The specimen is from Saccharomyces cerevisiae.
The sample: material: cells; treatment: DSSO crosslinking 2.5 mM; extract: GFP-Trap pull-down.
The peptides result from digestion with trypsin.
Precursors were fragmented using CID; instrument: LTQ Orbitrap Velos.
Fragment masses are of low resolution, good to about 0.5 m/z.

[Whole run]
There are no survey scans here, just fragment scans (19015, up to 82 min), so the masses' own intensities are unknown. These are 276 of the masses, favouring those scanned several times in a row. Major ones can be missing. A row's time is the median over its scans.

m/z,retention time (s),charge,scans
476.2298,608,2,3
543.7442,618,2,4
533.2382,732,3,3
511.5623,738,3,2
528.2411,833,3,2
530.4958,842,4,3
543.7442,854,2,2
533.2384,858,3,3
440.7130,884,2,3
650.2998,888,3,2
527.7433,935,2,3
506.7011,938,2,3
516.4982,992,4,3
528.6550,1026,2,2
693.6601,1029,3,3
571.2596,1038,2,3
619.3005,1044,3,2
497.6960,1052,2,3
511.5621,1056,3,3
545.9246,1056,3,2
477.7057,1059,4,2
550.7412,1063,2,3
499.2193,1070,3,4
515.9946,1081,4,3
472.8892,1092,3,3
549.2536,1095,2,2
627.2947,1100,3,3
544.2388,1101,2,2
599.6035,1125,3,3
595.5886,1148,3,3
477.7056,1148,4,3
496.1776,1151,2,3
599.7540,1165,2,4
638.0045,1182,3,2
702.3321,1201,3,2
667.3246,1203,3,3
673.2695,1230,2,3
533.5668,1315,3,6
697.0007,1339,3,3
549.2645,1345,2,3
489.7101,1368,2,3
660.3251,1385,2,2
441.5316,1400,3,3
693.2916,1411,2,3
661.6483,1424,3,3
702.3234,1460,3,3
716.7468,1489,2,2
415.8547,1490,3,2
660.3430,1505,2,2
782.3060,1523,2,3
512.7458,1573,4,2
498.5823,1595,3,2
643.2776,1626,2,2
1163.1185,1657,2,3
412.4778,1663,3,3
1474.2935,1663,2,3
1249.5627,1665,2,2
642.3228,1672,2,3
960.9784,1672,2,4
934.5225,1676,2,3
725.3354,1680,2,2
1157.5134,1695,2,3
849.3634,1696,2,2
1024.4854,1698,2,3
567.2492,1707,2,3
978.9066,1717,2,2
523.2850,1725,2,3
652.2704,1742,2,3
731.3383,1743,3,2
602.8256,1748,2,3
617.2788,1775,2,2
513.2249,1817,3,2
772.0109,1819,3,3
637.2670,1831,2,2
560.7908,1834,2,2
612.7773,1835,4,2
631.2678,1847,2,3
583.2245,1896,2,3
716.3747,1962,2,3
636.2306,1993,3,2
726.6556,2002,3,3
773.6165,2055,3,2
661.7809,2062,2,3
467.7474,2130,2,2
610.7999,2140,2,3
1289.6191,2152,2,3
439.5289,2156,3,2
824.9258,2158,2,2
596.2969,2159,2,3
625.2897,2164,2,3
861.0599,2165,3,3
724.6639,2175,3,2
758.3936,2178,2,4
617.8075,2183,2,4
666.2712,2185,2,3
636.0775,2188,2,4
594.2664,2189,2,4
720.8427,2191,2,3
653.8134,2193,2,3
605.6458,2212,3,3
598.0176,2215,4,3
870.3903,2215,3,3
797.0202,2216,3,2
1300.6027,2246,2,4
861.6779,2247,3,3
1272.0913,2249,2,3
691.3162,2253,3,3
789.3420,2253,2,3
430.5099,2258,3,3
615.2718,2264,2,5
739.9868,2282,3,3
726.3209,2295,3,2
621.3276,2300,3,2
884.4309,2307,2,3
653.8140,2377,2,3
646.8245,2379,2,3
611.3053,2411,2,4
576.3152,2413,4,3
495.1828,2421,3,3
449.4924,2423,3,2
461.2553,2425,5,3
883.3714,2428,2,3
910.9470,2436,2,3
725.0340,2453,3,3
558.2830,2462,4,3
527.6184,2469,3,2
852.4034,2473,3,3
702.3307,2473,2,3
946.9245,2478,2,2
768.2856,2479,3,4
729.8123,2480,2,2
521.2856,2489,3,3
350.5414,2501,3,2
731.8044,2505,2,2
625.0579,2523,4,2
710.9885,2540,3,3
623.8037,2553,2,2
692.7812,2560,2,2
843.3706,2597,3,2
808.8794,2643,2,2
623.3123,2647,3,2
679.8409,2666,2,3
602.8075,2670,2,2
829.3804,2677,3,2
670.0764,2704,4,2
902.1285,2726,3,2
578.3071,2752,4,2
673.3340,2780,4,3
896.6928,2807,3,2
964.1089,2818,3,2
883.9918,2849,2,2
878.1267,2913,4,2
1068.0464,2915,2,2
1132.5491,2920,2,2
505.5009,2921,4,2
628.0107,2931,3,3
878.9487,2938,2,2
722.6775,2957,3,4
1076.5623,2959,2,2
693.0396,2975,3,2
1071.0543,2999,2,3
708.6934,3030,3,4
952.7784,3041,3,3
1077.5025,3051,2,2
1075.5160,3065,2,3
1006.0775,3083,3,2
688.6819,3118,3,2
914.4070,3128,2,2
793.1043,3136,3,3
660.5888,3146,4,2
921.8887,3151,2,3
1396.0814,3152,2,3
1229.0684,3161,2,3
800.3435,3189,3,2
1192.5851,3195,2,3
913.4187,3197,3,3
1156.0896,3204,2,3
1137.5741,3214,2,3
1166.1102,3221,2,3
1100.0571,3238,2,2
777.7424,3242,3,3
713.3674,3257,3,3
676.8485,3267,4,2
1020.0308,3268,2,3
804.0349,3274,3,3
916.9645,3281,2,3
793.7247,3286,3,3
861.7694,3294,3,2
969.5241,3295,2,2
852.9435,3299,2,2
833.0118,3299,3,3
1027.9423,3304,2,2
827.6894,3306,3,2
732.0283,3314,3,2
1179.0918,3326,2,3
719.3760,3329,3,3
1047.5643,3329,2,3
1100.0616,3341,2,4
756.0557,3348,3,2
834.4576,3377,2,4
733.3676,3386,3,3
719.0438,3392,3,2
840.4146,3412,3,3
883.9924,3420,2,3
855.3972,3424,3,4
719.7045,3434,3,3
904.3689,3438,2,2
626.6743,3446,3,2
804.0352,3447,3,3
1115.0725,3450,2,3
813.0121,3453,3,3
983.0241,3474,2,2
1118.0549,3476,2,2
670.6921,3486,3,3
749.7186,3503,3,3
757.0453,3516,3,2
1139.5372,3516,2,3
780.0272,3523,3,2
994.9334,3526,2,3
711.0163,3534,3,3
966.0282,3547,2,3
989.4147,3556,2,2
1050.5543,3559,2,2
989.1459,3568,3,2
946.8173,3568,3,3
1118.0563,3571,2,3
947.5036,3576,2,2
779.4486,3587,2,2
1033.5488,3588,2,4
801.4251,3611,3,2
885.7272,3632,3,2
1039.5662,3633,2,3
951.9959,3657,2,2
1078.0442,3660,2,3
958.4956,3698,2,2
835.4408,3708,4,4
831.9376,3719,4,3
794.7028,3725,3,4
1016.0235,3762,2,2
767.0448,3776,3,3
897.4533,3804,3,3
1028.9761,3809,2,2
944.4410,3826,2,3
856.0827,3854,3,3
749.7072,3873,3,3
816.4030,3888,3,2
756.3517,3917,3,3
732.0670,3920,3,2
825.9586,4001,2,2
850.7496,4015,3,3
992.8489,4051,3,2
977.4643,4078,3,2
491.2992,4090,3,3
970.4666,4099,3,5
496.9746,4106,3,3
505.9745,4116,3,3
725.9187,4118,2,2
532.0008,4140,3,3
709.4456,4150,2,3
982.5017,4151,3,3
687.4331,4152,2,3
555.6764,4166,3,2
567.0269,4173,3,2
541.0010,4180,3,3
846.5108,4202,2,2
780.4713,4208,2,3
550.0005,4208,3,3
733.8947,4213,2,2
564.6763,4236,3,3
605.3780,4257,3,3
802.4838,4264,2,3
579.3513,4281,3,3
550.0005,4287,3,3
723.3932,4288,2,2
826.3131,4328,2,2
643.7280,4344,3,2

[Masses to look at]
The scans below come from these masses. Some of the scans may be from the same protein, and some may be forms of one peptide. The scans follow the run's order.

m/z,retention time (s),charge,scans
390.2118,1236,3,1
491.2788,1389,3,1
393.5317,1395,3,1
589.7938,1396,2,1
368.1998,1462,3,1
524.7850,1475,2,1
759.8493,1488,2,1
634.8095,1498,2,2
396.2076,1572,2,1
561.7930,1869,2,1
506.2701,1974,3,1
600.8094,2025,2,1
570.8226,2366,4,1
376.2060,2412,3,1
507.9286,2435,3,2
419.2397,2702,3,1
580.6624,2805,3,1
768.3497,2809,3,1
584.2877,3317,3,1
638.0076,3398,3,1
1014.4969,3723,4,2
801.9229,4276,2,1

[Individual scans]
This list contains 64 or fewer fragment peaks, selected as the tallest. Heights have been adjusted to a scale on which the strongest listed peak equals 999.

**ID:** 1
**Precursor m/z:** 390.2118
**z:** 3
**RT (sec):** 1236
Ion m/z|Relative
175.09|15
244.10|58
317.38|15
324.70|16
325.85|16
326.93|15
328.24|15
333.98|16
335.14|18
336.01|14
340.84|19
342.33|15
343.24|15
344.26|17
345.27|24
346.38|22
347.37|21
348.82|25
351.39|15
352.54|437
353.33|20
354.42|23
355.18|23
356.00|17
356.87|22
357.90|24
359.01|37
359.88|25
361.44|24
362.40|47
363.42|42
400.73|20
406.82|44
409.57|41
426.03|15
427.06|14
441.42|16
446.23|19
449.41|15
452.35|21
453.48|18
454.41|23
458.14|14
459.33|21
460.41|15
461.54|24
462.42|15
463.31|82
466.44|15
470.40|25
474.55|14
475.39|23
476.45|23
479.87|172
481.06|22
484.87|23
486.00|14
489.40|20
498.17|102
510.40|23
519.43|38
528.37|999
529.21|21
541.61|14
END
Assignments: y2 +PK 244.10 | y9 2+ 479.87 | y10 2+ +P 528.37 | y10 3+ 352.54 | b9 2+ 463.31
Suggested sequence: IPGSTPKDEPK
Confidence: 0.95
From: Phospholipid-transporting ATPase DNF2 (DNF2, Q12675)

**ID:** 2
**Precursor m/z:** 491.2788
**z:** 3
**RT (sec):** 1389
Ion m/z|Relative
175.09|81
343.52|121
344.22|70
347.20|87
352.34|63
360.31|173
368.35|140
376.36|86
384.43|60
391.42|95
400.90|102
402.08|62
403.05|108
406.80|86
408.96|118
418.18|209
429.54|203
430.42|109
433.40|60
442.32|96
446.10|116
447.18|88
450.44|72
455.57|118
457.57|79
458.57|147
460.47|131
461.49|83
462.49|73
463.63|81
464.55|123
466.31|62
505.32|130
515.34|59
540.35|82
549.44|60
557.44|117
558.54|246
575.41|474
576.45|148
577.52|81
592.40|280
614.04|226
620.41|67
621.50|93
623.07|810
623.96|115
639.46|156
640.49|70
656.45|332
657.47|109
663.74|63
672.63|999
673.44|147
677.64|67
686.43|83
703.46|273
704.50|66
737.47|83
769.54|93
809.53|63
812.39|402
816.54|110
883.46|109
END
Assignments: y1 +R 175.09 | y3 +GK 360.31 | y5 +SQ 575.41 | y6 +Q 703.46 | y6 2+ 352.34 | y7 +L 816.54 | y7 2+ 408.96 | y8 2+ +V 458.57 | y10 2+ +EA 558.54 | y11 2+ +E 623.07 | y12 2+ +V 672.63 | b6 656.45 | b7 +L 769.54 | y6-NH3 686.43 | y10-H2O 2+ 549.44 | b5-NH3 540.35 | b7-H2O 2+ 376.36 | y5 13C 576.45 | b6 13C 657.47 | y6 13C 704.50
Suggested sequence: KVEEAVLQSQGKR
Confidence: 0.99
From: Nuclear GTP-binding protein NUG1 (NUG1, P40010)

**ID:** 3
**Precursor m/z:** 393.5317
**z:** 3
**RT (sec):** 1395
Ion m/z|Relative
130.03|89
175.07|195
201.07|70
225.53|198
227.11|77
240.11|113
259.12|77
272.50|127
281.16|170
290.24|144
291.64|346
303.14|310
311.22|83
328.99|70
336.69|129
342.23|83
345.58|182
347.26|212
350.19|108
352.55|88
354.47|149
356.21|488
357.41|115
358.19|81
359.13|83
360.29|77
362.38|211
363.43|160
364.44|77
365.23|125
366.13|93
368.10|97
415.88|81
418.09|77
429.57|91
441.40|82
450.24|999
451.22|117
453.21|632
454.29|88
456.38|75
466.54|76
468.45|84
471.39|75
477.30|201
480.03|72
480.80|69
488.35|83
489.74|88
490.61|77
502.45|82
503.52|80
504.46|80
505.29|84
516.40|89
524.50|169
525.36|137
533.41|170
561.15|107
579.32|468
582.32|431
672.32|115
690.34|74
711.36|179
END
Assignments: y1 +R 175.07 | y2 +Q 303.14 | y3 +F 450.24 | y4 +E 579.32 | b3 +EKA 328.99 | b5 +AA 471.39 | b7 2+ +EE 365.23 | y5-H2O 690.34 | b2-H2O 240.11 | b3-H2O 311.22 | b5-H2O 2+ 227.11 | b6-H2O 582.32 | b6-H2O 2+ 291.64 | b7-H2O 2+ 356.21 | y3 13C 451.22
Suggested sequence: EKAAAEEFQR
Confidence: 0.99
From: Outer spore wall assembly protein SHE10 (SHE10, P53075)

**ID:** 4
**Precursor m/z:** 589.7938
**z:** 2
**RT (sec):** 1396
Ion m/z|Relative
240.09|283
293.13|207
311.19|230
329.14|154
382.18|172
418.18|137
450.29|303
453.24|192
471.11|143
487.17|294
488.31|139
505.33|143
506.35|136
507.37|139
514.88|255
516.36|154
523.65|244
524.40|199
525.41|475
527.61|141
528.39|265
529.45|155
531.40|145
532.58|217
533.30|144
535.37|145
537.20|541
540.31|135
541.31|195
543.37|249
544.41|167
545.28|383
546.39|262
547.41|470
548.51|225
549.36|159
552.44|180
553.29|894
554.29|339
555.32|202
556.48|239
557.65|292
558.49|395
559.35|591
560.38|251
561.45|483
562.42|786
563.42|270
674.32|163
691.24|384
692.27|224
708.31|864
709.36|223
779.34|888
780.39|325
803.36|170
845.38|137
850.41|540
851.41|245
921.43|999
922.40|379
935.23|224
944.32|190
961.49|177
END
Assignments: y3 +FQR 450.29 | y5 +EE 708.31 | y6 +A 779.34 | y7 +A 850.41 | y8 +A 921.43 | y9 2+ +K 525.41 | b3 +EKA 329.14 | b2-H2O 240.09 | b3-H2O 311.19 | b4-H2O 382.18 | b5-H2O 453.24 | y5 13C 709.36 | y6 13C 780.39 | y7 13C 851.41 | y8 13C 922.40
Suggested sequence: EKAAAEEFQR
Confidence: 0.99
From: Outer spore wall assembly protein SHE10 (SHE10, P53075)

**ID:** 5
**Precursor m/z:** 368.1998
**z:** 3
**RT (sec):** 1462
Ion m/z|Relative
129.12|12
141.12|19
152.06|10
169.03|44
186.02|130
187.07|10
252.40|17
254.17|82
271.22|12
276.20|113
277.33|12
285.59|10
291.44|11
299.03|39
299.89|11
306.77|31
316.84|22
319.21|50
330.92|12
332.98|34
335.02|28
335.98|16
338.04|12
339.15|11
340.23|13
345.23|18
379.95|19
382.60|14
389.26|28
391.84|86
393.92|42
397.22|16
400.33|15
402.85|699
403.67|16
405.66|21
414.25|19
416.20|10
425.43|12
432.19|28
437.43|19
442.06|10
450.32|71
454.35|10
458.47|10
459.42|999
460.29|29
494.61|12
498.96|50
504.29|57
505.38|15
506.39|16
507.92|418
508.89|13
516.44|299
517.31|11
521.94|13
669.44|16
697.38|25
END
Assignments: y2 +TR 276.20 | y3 +I 389.26 | y4 +D 504.29 | y5 2+ +K 316.84 | y7 2+ +N(deam)G 402.85 | y8 2+ +I 459.42 | y9 2+ +N 516.44 | b2 +AN 186.02 | b3 +I 299.03 | y8-H2O 2+ 450.32 | b2-NH3 169.03 | b7-NH3 697.38 | y4 13C 505.38
Suggested sequence: ANIN(deam)GKDITR
Confidence: 0.98
From: NADH-cytochrome b5 reductase 1 (CBR1, P38626)

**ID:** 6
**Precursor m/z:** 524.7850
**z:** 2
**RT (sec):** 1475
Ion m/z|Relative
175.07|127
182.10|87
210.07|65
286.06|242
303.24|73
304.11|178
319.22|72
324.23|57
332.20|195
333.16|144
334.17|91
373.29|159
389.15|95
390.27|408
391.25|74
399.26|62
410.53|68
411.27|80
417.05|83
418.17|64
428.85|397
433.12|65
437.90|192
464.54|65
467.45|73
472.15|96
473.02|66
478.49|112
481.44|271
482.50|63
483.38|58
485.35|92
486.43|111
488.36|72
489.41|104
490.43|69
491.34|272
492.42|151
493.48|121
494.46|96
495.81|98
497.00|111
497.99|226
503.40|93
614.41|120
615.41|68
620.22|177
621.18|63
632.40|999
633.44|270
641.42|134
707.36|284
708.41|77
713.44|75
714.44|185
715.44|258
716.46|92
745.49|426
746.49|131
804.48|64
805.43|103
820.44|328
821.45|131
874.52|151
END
Assignments: y2 +KR 303.24 | y3 +S 390.27 | y4 +L 503.40 | y5 +E 632.40 | y6 +I 745.49 | y8 2+ +SE 481.44 | b3 +SSE 304.11 | y4-H2O 485.35 | y5-H2O 614.41 | b3-H2O 286.06 | b4-H2O 399.26 | b6-H2O 641.42 | b2 or y1 175.07 | y6 2+ or y3-NH3 373.29 | y7-H2O 2+ or b8-H2O 2+ 428.85 | y7 2+ or b8 2+ 437.90 | y7 or b8 874.52 | y3 13C 391.25 | y5 13C 633.44 | y6 13C 746.49
Suggested sequence: SSEIELSKR
Confidence: 0.99
From: Polyphosphatidylinositol phosphatase INP53 (INP53, Q12271)

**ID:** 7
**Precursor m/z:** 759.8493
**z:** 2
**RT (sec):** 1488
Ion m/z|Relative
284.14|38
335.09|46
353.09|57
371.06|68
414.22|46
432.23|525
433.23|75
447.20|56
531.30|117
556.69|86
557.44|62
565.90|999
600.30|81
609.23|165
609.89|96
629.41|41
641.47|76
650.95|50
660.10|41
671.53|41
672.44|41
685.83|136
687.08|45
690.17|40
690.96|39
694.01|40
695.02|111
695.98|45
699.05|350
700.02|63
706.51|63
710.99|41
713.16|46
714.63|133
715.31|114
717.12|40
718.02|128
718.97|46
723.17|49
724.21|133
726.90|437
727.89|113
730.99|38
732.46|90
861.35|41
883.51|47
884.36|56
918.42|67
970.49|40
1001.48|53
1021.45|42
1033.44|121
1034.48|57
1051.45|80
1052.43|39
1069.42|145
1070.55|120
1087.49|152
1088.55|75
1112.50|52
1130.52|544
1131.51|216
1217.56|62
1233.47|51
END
Assignments: y3 +STK 335.09 | y4 +P 432.23 | y5 +V 531.30 | y8 +TND 861.35 | y9 +G 918.42 | y10 +N(deam) 1033.44 | y11 +P 1130.52 | y11 2+ 565.90 | y12 +S 1217.56 | y12 2+ 609.23 | b11 1087.49 | y4-H2O 414.22 | y11-H2O 1112.50 | y12-H2O 2+ 600.30 | b3-H2O 284.14 | b4-H2O 371.06 | b10-H2O 970.49 | b11-H2O 1069.42 | y4 13C 433.23 | y10 13C 1034.48 | b11-H2O 13C 1070.55 | b11 13C 1088.55 | y11 13C 1131.51
Suggested sequence: EATSPN(deam)GTNDVPSTK
Confidence: 0.98
From: Imidazoleglycerol-phosphate dehydratase (HIS3, P06633)

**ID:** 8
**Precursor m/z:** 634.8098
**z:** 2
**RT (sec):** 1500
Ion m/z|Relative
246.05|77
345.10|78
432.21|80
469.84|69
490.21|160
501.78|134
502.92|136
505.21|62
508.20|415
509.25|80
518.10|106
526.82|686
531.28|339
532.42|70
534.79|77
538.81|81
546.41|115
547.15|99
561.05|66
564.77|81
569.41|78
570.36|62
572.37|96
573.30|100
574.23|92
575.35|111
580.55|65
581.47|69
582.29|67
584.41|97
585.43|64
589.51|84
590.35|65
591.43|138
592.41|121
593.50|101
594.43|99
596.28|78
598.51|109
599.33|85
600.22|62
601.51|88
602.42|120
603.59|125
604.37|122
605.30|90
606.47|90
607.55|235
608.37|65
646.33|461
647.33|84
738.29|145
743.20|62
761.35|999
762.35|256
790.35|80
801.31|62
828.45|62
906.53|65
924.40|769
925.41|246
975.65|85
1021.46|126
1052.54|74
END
Assignments: no ion series assigned
Suggested sequence: unknown

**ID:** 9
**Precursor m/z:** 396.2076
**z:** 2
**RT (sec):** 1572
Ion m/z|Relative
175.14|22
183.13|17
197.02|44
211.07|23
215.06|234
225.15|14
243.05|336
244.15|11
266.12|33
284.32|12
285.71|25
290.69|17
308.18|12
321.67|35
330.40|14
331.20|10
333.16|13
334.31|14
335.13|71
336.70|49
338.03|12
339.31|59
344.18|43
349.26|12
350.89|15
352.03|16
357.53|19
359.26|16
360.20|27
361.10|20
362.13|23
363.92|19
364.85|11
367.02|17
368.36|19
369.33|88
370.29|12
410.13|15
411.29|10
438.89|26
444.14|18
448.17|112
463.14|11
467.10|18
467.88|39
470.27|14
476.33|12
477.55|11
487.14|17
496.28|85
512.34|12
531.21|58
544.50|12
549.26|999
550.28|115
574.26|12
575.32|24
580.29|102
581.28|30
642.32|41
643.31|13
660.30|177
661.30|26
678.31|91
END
Assignments: no ion series assigned
Suggested sequence: unassigned

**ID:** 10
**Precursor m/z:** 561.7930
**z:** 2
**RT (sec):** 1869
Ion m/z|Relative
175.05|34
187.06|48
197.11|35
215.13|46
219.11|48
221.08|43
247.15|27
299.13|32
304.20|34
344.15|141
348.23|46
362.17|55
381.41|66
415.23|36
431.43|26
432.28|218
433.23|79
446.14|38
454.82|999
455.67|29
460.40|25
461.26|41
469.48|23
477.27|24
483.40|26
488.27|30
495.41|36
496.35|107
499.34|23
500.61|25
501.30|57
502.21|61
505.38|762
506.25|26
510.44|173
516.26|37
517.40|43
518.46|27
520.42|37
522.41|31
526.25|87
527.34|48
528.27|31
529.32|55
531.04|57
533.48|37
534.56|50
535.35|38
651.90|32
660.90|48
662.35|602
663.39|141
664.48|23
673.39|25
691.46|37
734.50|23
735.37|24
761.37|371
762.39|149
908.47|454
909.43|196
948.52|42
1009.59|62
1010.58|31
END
Assignments: y1 +R 175.05 | y2 +E 304.20 | y3 +K 432.28 | y5 +DD 662.35 | y6 +V 761.37 | y7 +F 908.47 | y7 2+ 454.82 | y8 +T 1009.59 | y8 2+ 505.38 | b2 +IT 215.13 | b3 +F 362.17 | b4 +V 461.26 | b6 +DD 691.46 | b8 +KE 948.52 | y3-NH3 415.23 | y4-H2O 529.32 | y8-H2O 2+ 496.35 | b2-H2O 197.11 | b3-H2O 344.15 | b6-H2O 673.39 | y3 13C 433.23 | y5 13C 663.39 | y6 13C 762.39 | y7 13C 909.43 | y8 13C 1010.58
Suggested sequence: ITFVDDKER
Confidence: 0.99
From: Polyphosphatidylinositol phosphatase INP53 (INP53, Q12271)

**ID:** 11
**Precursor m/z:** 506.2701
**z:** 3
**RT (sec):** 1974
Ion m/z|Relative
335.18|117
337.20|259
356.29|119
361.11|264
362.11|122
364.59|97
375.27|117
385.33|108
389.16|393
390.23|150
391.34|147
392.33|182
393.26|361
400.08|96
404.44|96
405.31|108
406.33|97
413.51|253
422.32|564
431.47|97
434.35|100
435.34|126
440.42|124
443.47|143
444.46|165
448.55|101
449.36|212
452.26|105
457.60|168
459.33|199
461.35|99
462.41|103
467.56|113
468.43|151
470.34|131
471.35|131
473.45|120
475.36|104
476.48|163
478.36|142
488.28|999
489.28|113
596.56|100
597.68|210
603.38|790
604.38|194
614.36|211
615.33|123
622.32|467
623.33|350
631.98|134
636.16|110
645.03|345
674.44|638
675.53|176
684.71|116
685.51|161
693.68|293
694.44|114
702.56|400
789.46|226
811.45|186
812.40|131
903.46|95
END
Assignments: y3 +LEK 389.16 | y5 +TL 603.38 | y6 +A 674.44 | y7 +D 789.46 | y8 +N 903.46 | y8 2+ 452.26 | y11 2+ +RTQ 645.03 | y12 2+ +D 702.56 | b3 +LDR 385.33 | b5 +TQ 614.36 | b7 2+ +ND 422.32 | y5 13C 604.38 | y6 13C 675.53
Suggested sequence: LDRTQNDATLLEK
Confidence: 0.99
From: Phospholipid-transporting ATPase DNF2 (DNF2, Q12675)

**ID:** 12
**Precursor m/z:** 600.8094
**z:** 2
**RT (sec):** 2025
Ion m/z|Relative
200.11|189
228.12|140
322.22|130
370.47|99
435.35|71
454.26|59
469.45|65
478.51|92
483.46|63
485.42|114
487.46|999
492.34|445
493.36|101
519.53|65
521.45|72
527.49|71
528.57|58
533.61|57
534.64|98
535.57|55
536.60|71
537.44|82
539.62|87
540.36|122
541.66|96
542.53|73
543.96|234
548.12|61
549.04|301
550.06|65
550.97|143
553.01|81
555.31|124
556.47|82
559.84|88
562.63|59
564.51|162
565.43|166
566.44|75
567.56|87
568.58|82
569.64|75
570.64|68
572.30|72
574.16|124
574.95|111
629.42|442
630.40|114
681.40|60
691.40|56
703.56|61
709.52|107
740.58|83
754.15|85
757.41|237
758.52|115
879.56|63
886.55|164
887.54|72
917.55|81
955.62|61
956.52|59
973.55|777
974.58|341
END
Assignments: y2 +FR 322.22 | y3 +I 435.35 | y4 +G 492.34 | y5 +H 629.42 | y6 +Q 757.41 | y7 +E 886.55 | y8 +S 973.55 | y8 2+ 487.46 | y9 2+ +I 543.96 | b2 +NI 228.12 | b5 +SEQ 572.30 | b6 +H 709.52 | b8 +GI 879.56 | y8-H2O 955.62 | b5-NH3 555.31 | b6-H2O 691.40 | a2 200.11 | a6 681.40 | y4 13C 493.36 | y5 13C 630.40 | y6 13C 758.52 | y7 13C 887.54 | y8 13C 974.58
Suggested sequence: NISEQHGIFR
Confidence: 0.99
From: Polyphosphatidylinositol phosphatase INP53 (INP53, Q12271)

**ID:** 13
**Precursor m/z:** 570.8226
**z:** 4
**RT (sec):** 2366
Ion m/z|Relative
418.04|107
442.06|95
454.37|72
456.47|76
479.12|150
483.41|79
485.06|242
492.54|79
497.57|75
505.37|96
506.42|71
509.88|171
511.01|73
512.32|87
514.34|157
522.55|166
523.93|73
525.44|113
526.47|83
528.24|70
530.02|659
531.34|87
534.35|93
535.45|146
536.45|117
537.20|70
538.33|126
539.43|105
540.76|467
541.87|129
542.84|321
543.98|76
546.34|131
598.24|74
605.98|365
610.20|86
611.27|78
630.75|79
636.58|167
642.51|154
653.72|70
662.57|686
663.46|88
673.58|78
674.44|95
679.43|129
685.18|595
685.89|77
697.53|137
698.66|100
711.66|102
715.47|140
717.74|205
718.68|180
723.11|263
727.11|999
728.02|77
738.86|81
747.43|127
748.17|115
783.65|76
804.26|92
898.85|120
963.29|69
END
Assignments: y4 546.34 | y5 +Q 674.44 | y10 2+ 605.98 | y11 2+ +L 662.57 | y12 2+ +E 727.11 | y13 2+ +I 783.65 | y15 2+ +ET 898.85 | y16 2+ +E 963.29 | y17 3+ +K 685.18 | b6 715.47 | b13 2+ 747.43 | b14 2+ +L 804.26 | y4-H2O 528.24
Suggested sequence: LNKEETIELARPVLQQDRK
Confidence: 0.99
From: Clathrin heavy chain (CHC1, P22137)

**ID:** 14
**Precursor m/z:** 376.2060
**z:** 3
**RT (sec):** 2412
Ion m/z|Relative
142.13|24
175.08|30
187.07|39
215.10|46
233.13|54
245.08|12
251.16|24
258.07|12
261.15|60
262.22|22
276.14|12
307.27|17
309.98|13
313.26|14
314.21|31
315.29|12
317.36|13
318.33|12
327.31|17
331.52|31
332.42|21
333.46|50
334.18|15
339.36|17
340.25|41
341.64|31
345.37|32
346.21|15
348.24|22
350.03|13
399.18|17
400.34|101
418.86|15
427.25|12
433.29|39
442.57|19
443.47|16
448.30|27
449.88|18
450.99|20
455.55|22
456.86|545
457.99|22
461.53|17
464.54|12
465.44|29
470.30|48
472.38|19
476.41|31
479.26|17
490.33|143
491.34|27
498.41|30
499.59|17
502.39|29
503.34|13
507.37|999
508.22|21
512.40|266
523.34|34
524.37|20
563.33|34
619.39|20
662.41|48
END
Assignments: y1 +R 175.08 | y3 +C(cam)L 448.30 | y4 +D 563.33 | y5 +V 662.41 | y6 2+ +H 400.34 | y7 2+ +L 456.86 | y8 2+ +T 507.37 | b2 +IT 215.10 | b4 +LH 465.44 | b6 2+ +VD 340.25
Suggested sequence: ITLHVDC(cam)LR
Confidence: 0.99
From: Imidazoleglycerol-phosphate dehydratase (HIS3, P06633)

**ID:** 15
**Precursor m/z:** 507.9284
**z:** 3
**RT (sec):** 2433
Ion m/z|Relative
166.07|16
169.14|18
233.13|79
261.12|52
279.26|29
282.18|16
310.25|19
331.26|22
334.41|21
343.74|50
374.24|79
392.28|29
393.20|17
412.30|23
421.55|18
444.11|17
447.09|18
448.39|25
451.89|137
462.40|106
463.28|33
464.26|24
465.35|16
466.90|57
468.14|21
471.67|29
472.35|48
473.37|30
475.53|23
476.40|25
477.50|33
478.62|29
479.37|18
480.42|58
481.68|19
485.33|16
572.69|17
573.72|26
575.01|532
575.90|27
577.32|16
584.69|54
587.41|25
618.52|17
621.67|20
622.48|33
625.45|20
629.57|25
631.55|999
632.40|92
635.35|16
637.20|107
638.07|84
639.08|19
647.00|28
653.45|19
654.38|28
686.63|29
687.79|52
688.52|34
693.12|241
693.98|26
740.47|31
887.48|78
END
Assignments: y2 +RR 331.26 | y7 2+ 451.89 | y9 2+ +FV 575.01 | y10 2+ +I 631.55 | b2 +M(ox)I 261.12 | b3 +I 374.24 | a2 233.13
Suggested sequence: M(ox)IIFVSEEPERR
Confidence: 0.98
From: Polyphosphatidylinositol phosphatase INP53 (INP53, Q12271)

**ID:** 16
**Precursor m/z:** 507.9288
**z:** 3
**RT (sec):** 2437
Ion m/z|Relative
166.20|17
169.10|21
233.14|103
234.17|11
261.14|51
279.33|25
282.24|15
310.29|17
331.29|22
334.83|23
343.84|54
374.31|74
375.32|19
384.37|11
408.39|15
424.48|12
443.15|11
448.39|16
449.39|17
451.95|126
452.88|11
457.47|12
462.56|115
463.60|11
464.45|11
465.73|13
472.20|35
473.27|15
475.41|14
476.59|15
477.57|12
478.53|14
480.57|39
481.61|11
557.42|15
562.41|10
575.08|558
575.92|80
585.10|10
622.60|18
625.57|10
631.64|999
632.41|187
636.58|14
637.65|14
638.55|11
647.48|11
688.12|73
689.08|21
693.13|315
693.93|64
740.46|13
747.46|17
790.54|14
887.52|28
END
The same precursor as scan 15 and at about the same time. The peaks in common include scan 15's b2, b3, y2, y7 2+, y9 2+ and y10 2+.
Assignments: y2 +RR 331.29 | y4 2+ +PE 279.33 | y5 2+ +E 343.84 | y7 2+ +SE 451.95 | y9 2+ +FV 575.08 | y10 2+ +I 631.64 | y11 2+ +I 688.12 | b2 +M(ox)I 261.14 | b3 +I 374.31 | a2 233.14 | b3 13C 375.32
Suggested sequence: M(ox)IIFVSEEPERR
Confidence: 0.99
From: Polyphosphatidylinositol phosphatase INP53 (INP53, Q12271)

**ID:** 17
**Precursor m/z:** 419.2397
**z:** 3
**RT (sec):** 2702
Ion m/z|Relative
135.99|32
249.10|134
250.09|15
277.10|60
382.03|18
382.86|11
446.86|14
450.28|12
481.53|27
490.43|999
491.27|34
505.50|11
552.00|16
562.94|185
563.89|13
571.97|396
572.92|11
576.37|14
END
Assignments: y8 2+ 490.43 | y9 2+ +Y 571.97 | b2 +IY 277.10 | y9-H2O 2+ 562.94 | a2 249.10 | imm. Y 135.99
Suggested sequence: IYSESLLFKR
Confidence: 0.99
From: Trafficking protein particle complex subunit 31 (TRS31, Q03337)

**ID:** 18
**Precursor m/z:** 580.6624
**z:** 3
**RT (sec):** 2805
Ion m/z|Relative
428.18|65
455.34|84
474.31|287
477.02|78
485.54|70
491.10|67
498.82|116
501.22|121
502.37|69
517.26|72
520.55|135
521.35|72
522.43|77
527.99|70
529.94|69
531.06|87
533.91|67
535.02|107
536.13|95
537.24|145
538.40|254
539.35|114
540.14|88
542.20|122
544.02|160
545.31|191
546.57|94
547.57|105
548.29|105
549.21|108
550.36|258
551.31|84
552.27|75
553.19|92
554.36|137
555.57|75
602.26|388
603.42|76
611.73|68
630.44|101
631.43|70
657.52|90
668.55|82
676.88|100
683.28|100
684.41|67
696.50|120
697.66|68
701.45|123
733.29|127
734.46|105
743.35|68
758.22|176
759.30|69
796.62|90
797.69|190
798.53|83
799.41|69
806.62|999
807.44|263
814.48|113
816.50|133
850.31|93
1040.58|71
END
Assignments: y4 501.22 | y5 +E 630.44 | y6 +I 743.35 | y7 +A 814.48 | y13 2+ 758.22 | y14 2+ +P 806.62 | b4 428.18 | b12 2+ 676.88 | b14 2+ or y14-H2O 2+ 797.69
Suggested sequence: KPSDKPLC(cam)AIELLQK
Confidence: 0.98
From: Polyphosphatidylinositol phosphatase INP53 (INP53, Q12271)

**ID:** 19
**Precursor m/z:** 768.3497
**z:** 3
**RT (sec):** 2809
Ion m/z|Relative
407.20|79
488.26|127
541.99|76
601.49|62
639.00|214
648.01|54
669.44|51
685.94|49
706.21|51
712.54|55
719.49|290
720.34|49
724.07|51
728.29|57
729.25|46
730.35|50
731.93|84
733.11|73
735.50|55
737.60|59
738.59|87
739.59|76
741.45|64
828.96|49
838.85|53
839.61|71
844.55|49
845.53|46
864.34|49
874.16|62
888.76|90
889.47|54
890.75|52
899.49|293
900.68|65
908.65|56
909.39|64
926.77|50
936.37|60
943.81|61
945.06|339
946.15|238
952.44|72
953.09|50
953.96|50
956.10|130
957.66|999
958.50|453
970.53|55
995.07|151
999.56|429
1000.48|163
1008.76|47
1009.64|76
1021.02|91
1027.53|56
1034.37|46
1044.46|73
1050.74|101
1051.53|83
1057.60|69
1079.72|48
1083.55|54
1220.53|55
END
Assignments: y9 1057.60 | y10 +Y 1220.53 | y17 2+ 1021.02 | b9 1083.55 | b4-NH3 or y4-NH3 488.26
Suggested sequence: DFNKVNDHLYSMGYNIGC(cam)R
Confidence: 0.90
From: Trafficking protein particle complex subunit BET3 (BET3, P36149)

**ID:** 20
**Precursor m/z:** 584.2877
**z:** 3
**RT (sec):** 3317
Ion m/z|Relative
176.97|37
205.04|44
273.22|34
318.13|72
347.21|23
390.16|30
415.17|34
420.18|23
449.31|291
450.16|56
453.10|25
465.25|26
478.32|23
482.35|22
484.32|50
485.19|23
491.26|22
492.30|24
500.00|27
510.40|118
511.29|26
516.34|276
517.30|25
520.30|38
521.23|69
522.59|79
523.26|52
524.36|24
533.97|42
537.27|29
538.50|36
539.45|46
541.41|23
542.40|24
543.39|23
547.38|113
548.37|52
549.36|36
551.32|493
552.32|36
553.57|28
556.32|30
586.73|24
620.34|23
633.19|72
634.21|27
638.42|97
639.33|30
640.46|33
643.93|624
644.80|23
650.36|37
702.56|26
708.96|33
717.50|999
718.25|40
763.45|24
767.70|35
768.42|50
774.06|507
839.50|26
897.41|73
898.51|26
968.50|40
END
Assignments: y4 484.32 | y6 +GV 640.46 | y8 +PC(cam) 897.41 | y8 2+ 449.31 | y10 2+ +GF 551.32 | y12 2+ +NA 643.93 | y13 2+ +F 717.50 | y14 2+ +L 774.06 | y14 3+ 516.34 | b2 +GF 205.04 | b3 +L 318.13 | b4 +F 465.25 | b6 +NA 650.36 | y14-H2O 3+ 510.40 | b10-H2O 2+ 547.38 | y8 13C 898.51
Suggested sequence: GFLFNAGFPC(cam)GVTAHR
Confidence: 0.99
From: Trafficking protein particle complex subunit 31 (TRS31, Q03337)

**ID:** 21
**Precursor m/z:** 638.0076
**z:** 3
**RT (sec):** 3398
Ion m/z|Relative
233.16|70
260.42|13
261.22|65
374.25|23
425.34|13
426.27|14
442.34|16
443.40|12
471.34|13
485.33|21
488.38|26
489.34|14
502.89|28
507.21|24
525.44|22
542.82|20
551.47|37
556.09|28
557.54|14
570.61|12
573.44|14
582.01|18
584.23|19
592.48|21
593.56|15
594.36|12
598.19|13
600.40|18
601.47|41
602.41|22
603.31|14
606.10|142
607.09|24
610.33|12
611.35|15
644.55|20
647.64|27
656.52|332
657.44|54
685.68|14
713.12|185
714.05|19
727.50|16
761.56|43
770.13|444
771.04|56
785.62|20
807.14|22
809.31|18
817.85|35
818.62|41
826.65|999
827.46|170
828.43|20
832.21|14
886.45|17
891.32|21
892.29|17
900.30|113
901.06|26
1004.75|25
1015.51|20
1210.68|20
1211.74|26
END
Assignments: y4 485.33 | y6 +NW 785.62 | y10 1210.68 | y10 2+ 606.10 | y11 2+ +T 656.52 | y12 2+ +I 713.12 | y13 2+ +N 770.13 | y15 2+ +FL 900.30 | b3 +IFL 374.25 | b4 +N 488.38 | b5 +I 601.47 | a2 233.16 | y14 2+ or b14 2+ 826.65
Suggested sequence: IFLNITPNITNWSHNK
Confidence: 0.99
From: Trafficking protein particle complex subunit BET3 (BET3, P36149)

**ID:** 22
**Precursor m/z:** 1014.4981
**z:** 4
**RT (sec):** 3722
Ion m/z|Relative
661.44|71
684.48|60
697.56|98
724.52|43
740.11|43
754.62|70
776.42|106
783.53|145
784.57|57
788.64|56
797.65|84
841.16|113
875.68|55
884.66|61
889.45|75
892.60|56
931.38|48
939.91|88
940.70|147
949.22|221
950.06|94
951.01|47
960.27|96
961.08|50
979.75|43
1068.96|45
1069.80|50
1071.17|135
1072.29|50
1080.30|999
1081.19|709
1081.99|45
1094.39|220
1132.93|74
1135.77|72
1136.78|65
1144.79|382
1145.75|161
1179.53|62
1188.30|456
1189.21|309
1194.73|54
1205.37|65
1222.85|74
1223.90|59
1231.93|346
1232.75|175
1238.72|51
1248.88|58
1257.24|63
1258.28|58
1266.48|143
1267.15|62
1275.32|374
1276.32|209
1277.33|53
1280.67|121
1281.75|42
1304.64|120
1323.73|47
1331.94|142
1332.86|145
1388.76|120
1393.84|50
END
Assignments: no ion series assigned
Suggested sequence: unassigned

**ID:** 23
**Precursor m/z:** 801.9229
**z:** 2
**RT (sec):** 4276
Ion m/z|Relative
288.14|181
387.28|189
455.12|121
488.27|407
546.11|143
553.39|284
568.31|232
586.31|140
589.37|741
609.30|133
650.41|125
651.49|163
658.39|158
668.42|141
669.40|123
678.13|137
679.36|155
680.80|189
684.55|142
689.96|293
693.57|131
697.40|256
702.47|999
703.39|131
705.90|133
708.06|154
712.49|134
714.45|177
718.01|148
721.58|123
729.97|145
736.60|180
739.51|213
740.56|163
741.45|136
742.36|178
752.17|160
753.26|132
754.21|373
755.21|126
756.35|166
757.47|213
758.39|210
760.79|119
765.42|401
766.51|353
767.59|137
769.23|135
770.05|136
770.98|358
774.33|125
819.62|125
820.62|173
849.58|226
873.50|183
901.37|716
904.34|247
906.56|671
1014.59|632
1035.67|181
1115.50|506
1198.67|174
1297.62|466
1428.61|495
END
Assignments: y2 +IR 288.14 | y3 +V 387.28 | y4 +T 488.27 | y5 +T 589.37 | y6 +L 702.47 | y7 +F 849.58 | y8 +G 906.56 | y9 +E 1035.67 | y12 2+ +LDD 689.96 | b5 568.31 | b6 +E 697.40 | b7 +G 754.21 | b8 +F 901.37 | b9 +L 1014.59 | b10 +T 1115.50 | b13 +TVI 1428.61 | b6-H2O 679.36 | b11-H2O 1198.67 | b12-H2O 1297.62 | y6 13C 703.39 | b7 13C 755.21
Suggested sequence: (pyro)-QILDDEGFLTTVIR
Confidence: 0.99
From: Polyphosphatidylinositol phosphatase INP53 (INP53, Q12271)

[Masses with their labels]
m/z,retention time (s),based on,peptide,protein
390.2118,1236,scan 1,IPGSTPKDEPK,DNF2
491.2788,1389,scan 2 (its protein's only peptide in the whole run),KVEEAVLQSQGKR,NUG1 (rests on one peptide)
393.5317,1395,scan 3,EKAAAEEFQR,SHE10
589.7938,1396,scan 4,EKAAAEEFQR,SHE10
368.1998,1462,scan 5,ANIN(deam)GKDITR,CBR1
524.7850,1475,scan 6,SSEIELSKR,INP53
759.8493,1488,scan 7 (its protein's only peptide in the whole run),EATSPN(deam)GTNDVPSTK,HIS3 (rests on one peptide)
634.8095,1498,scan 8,not assigned,-
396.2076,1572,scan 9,not assigned,-
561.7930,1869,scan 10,ITFVDDKER,INP53
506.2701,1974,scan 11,LDRTQNDATLLEK,DNF2
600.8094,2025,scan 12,NISEQHGIFR,INP53
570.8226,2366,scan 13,LNKEETIELARPVLQQDRK,CHC1
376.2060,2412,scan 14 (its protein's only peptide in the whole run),ITLHVDC(cam)LR,HIS3 (rests on one peptide)
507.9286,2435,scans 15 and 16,M(ox)IIFVSEEPERR,INP53
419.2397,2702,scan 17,IYSESLLFKR,TRS31
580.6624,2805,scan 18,KPSDKPLC(cam)AIELLQK,INP53
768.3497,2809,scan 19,DFNKVNDHLYSMGYNIGC(cam)R,BET3
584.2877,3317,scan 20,GFLFNAGFPC(cam)GVTAHR,TRS31
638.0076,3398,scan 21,IFLNITPNITNWSHNK,BET3
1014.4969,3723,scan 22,not assigned,-
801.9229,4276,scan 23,(pyro)-QILDDEGFLTTVIR,INP53

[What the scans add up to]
- Scans 1 and 11: 2 peptides of Phospholipid-transporting ATPase DNF2 (DNF2, Q12675). These scans cover residues 900-910 and 926-938 of its 1612 residues.
- Scans 6, 10, 12, 15, 16, 18 and 23: 6 peptides of Polyphosphatidylinositol phosphatase INP53 (INP53, Q12271). These scans cover residues 1-12, 30-44, 205-218, 339-347, 409-418 and 860-868 of its 1107 residues.
- Scans 7 and 14: 2 peptides of Imidazoleglycerol-phosphate dehydratase (HIS3, P06633). These scans cover residues 173-181 and 202-216 of its 220 residues.
- Scans 17 and 20: 2 peptides of Trafficking protein particle complex subunit 31 (TRS31, Q03337). These scans cover residues 45-54 and 239-254 of its 283 residues.
- Scans 19 and 21: 2 peptides of Trafficking protein particle complex subunit BET3 (BET3, P36149). These scans cover residues 48-66 and 97-112 of its 193 residues.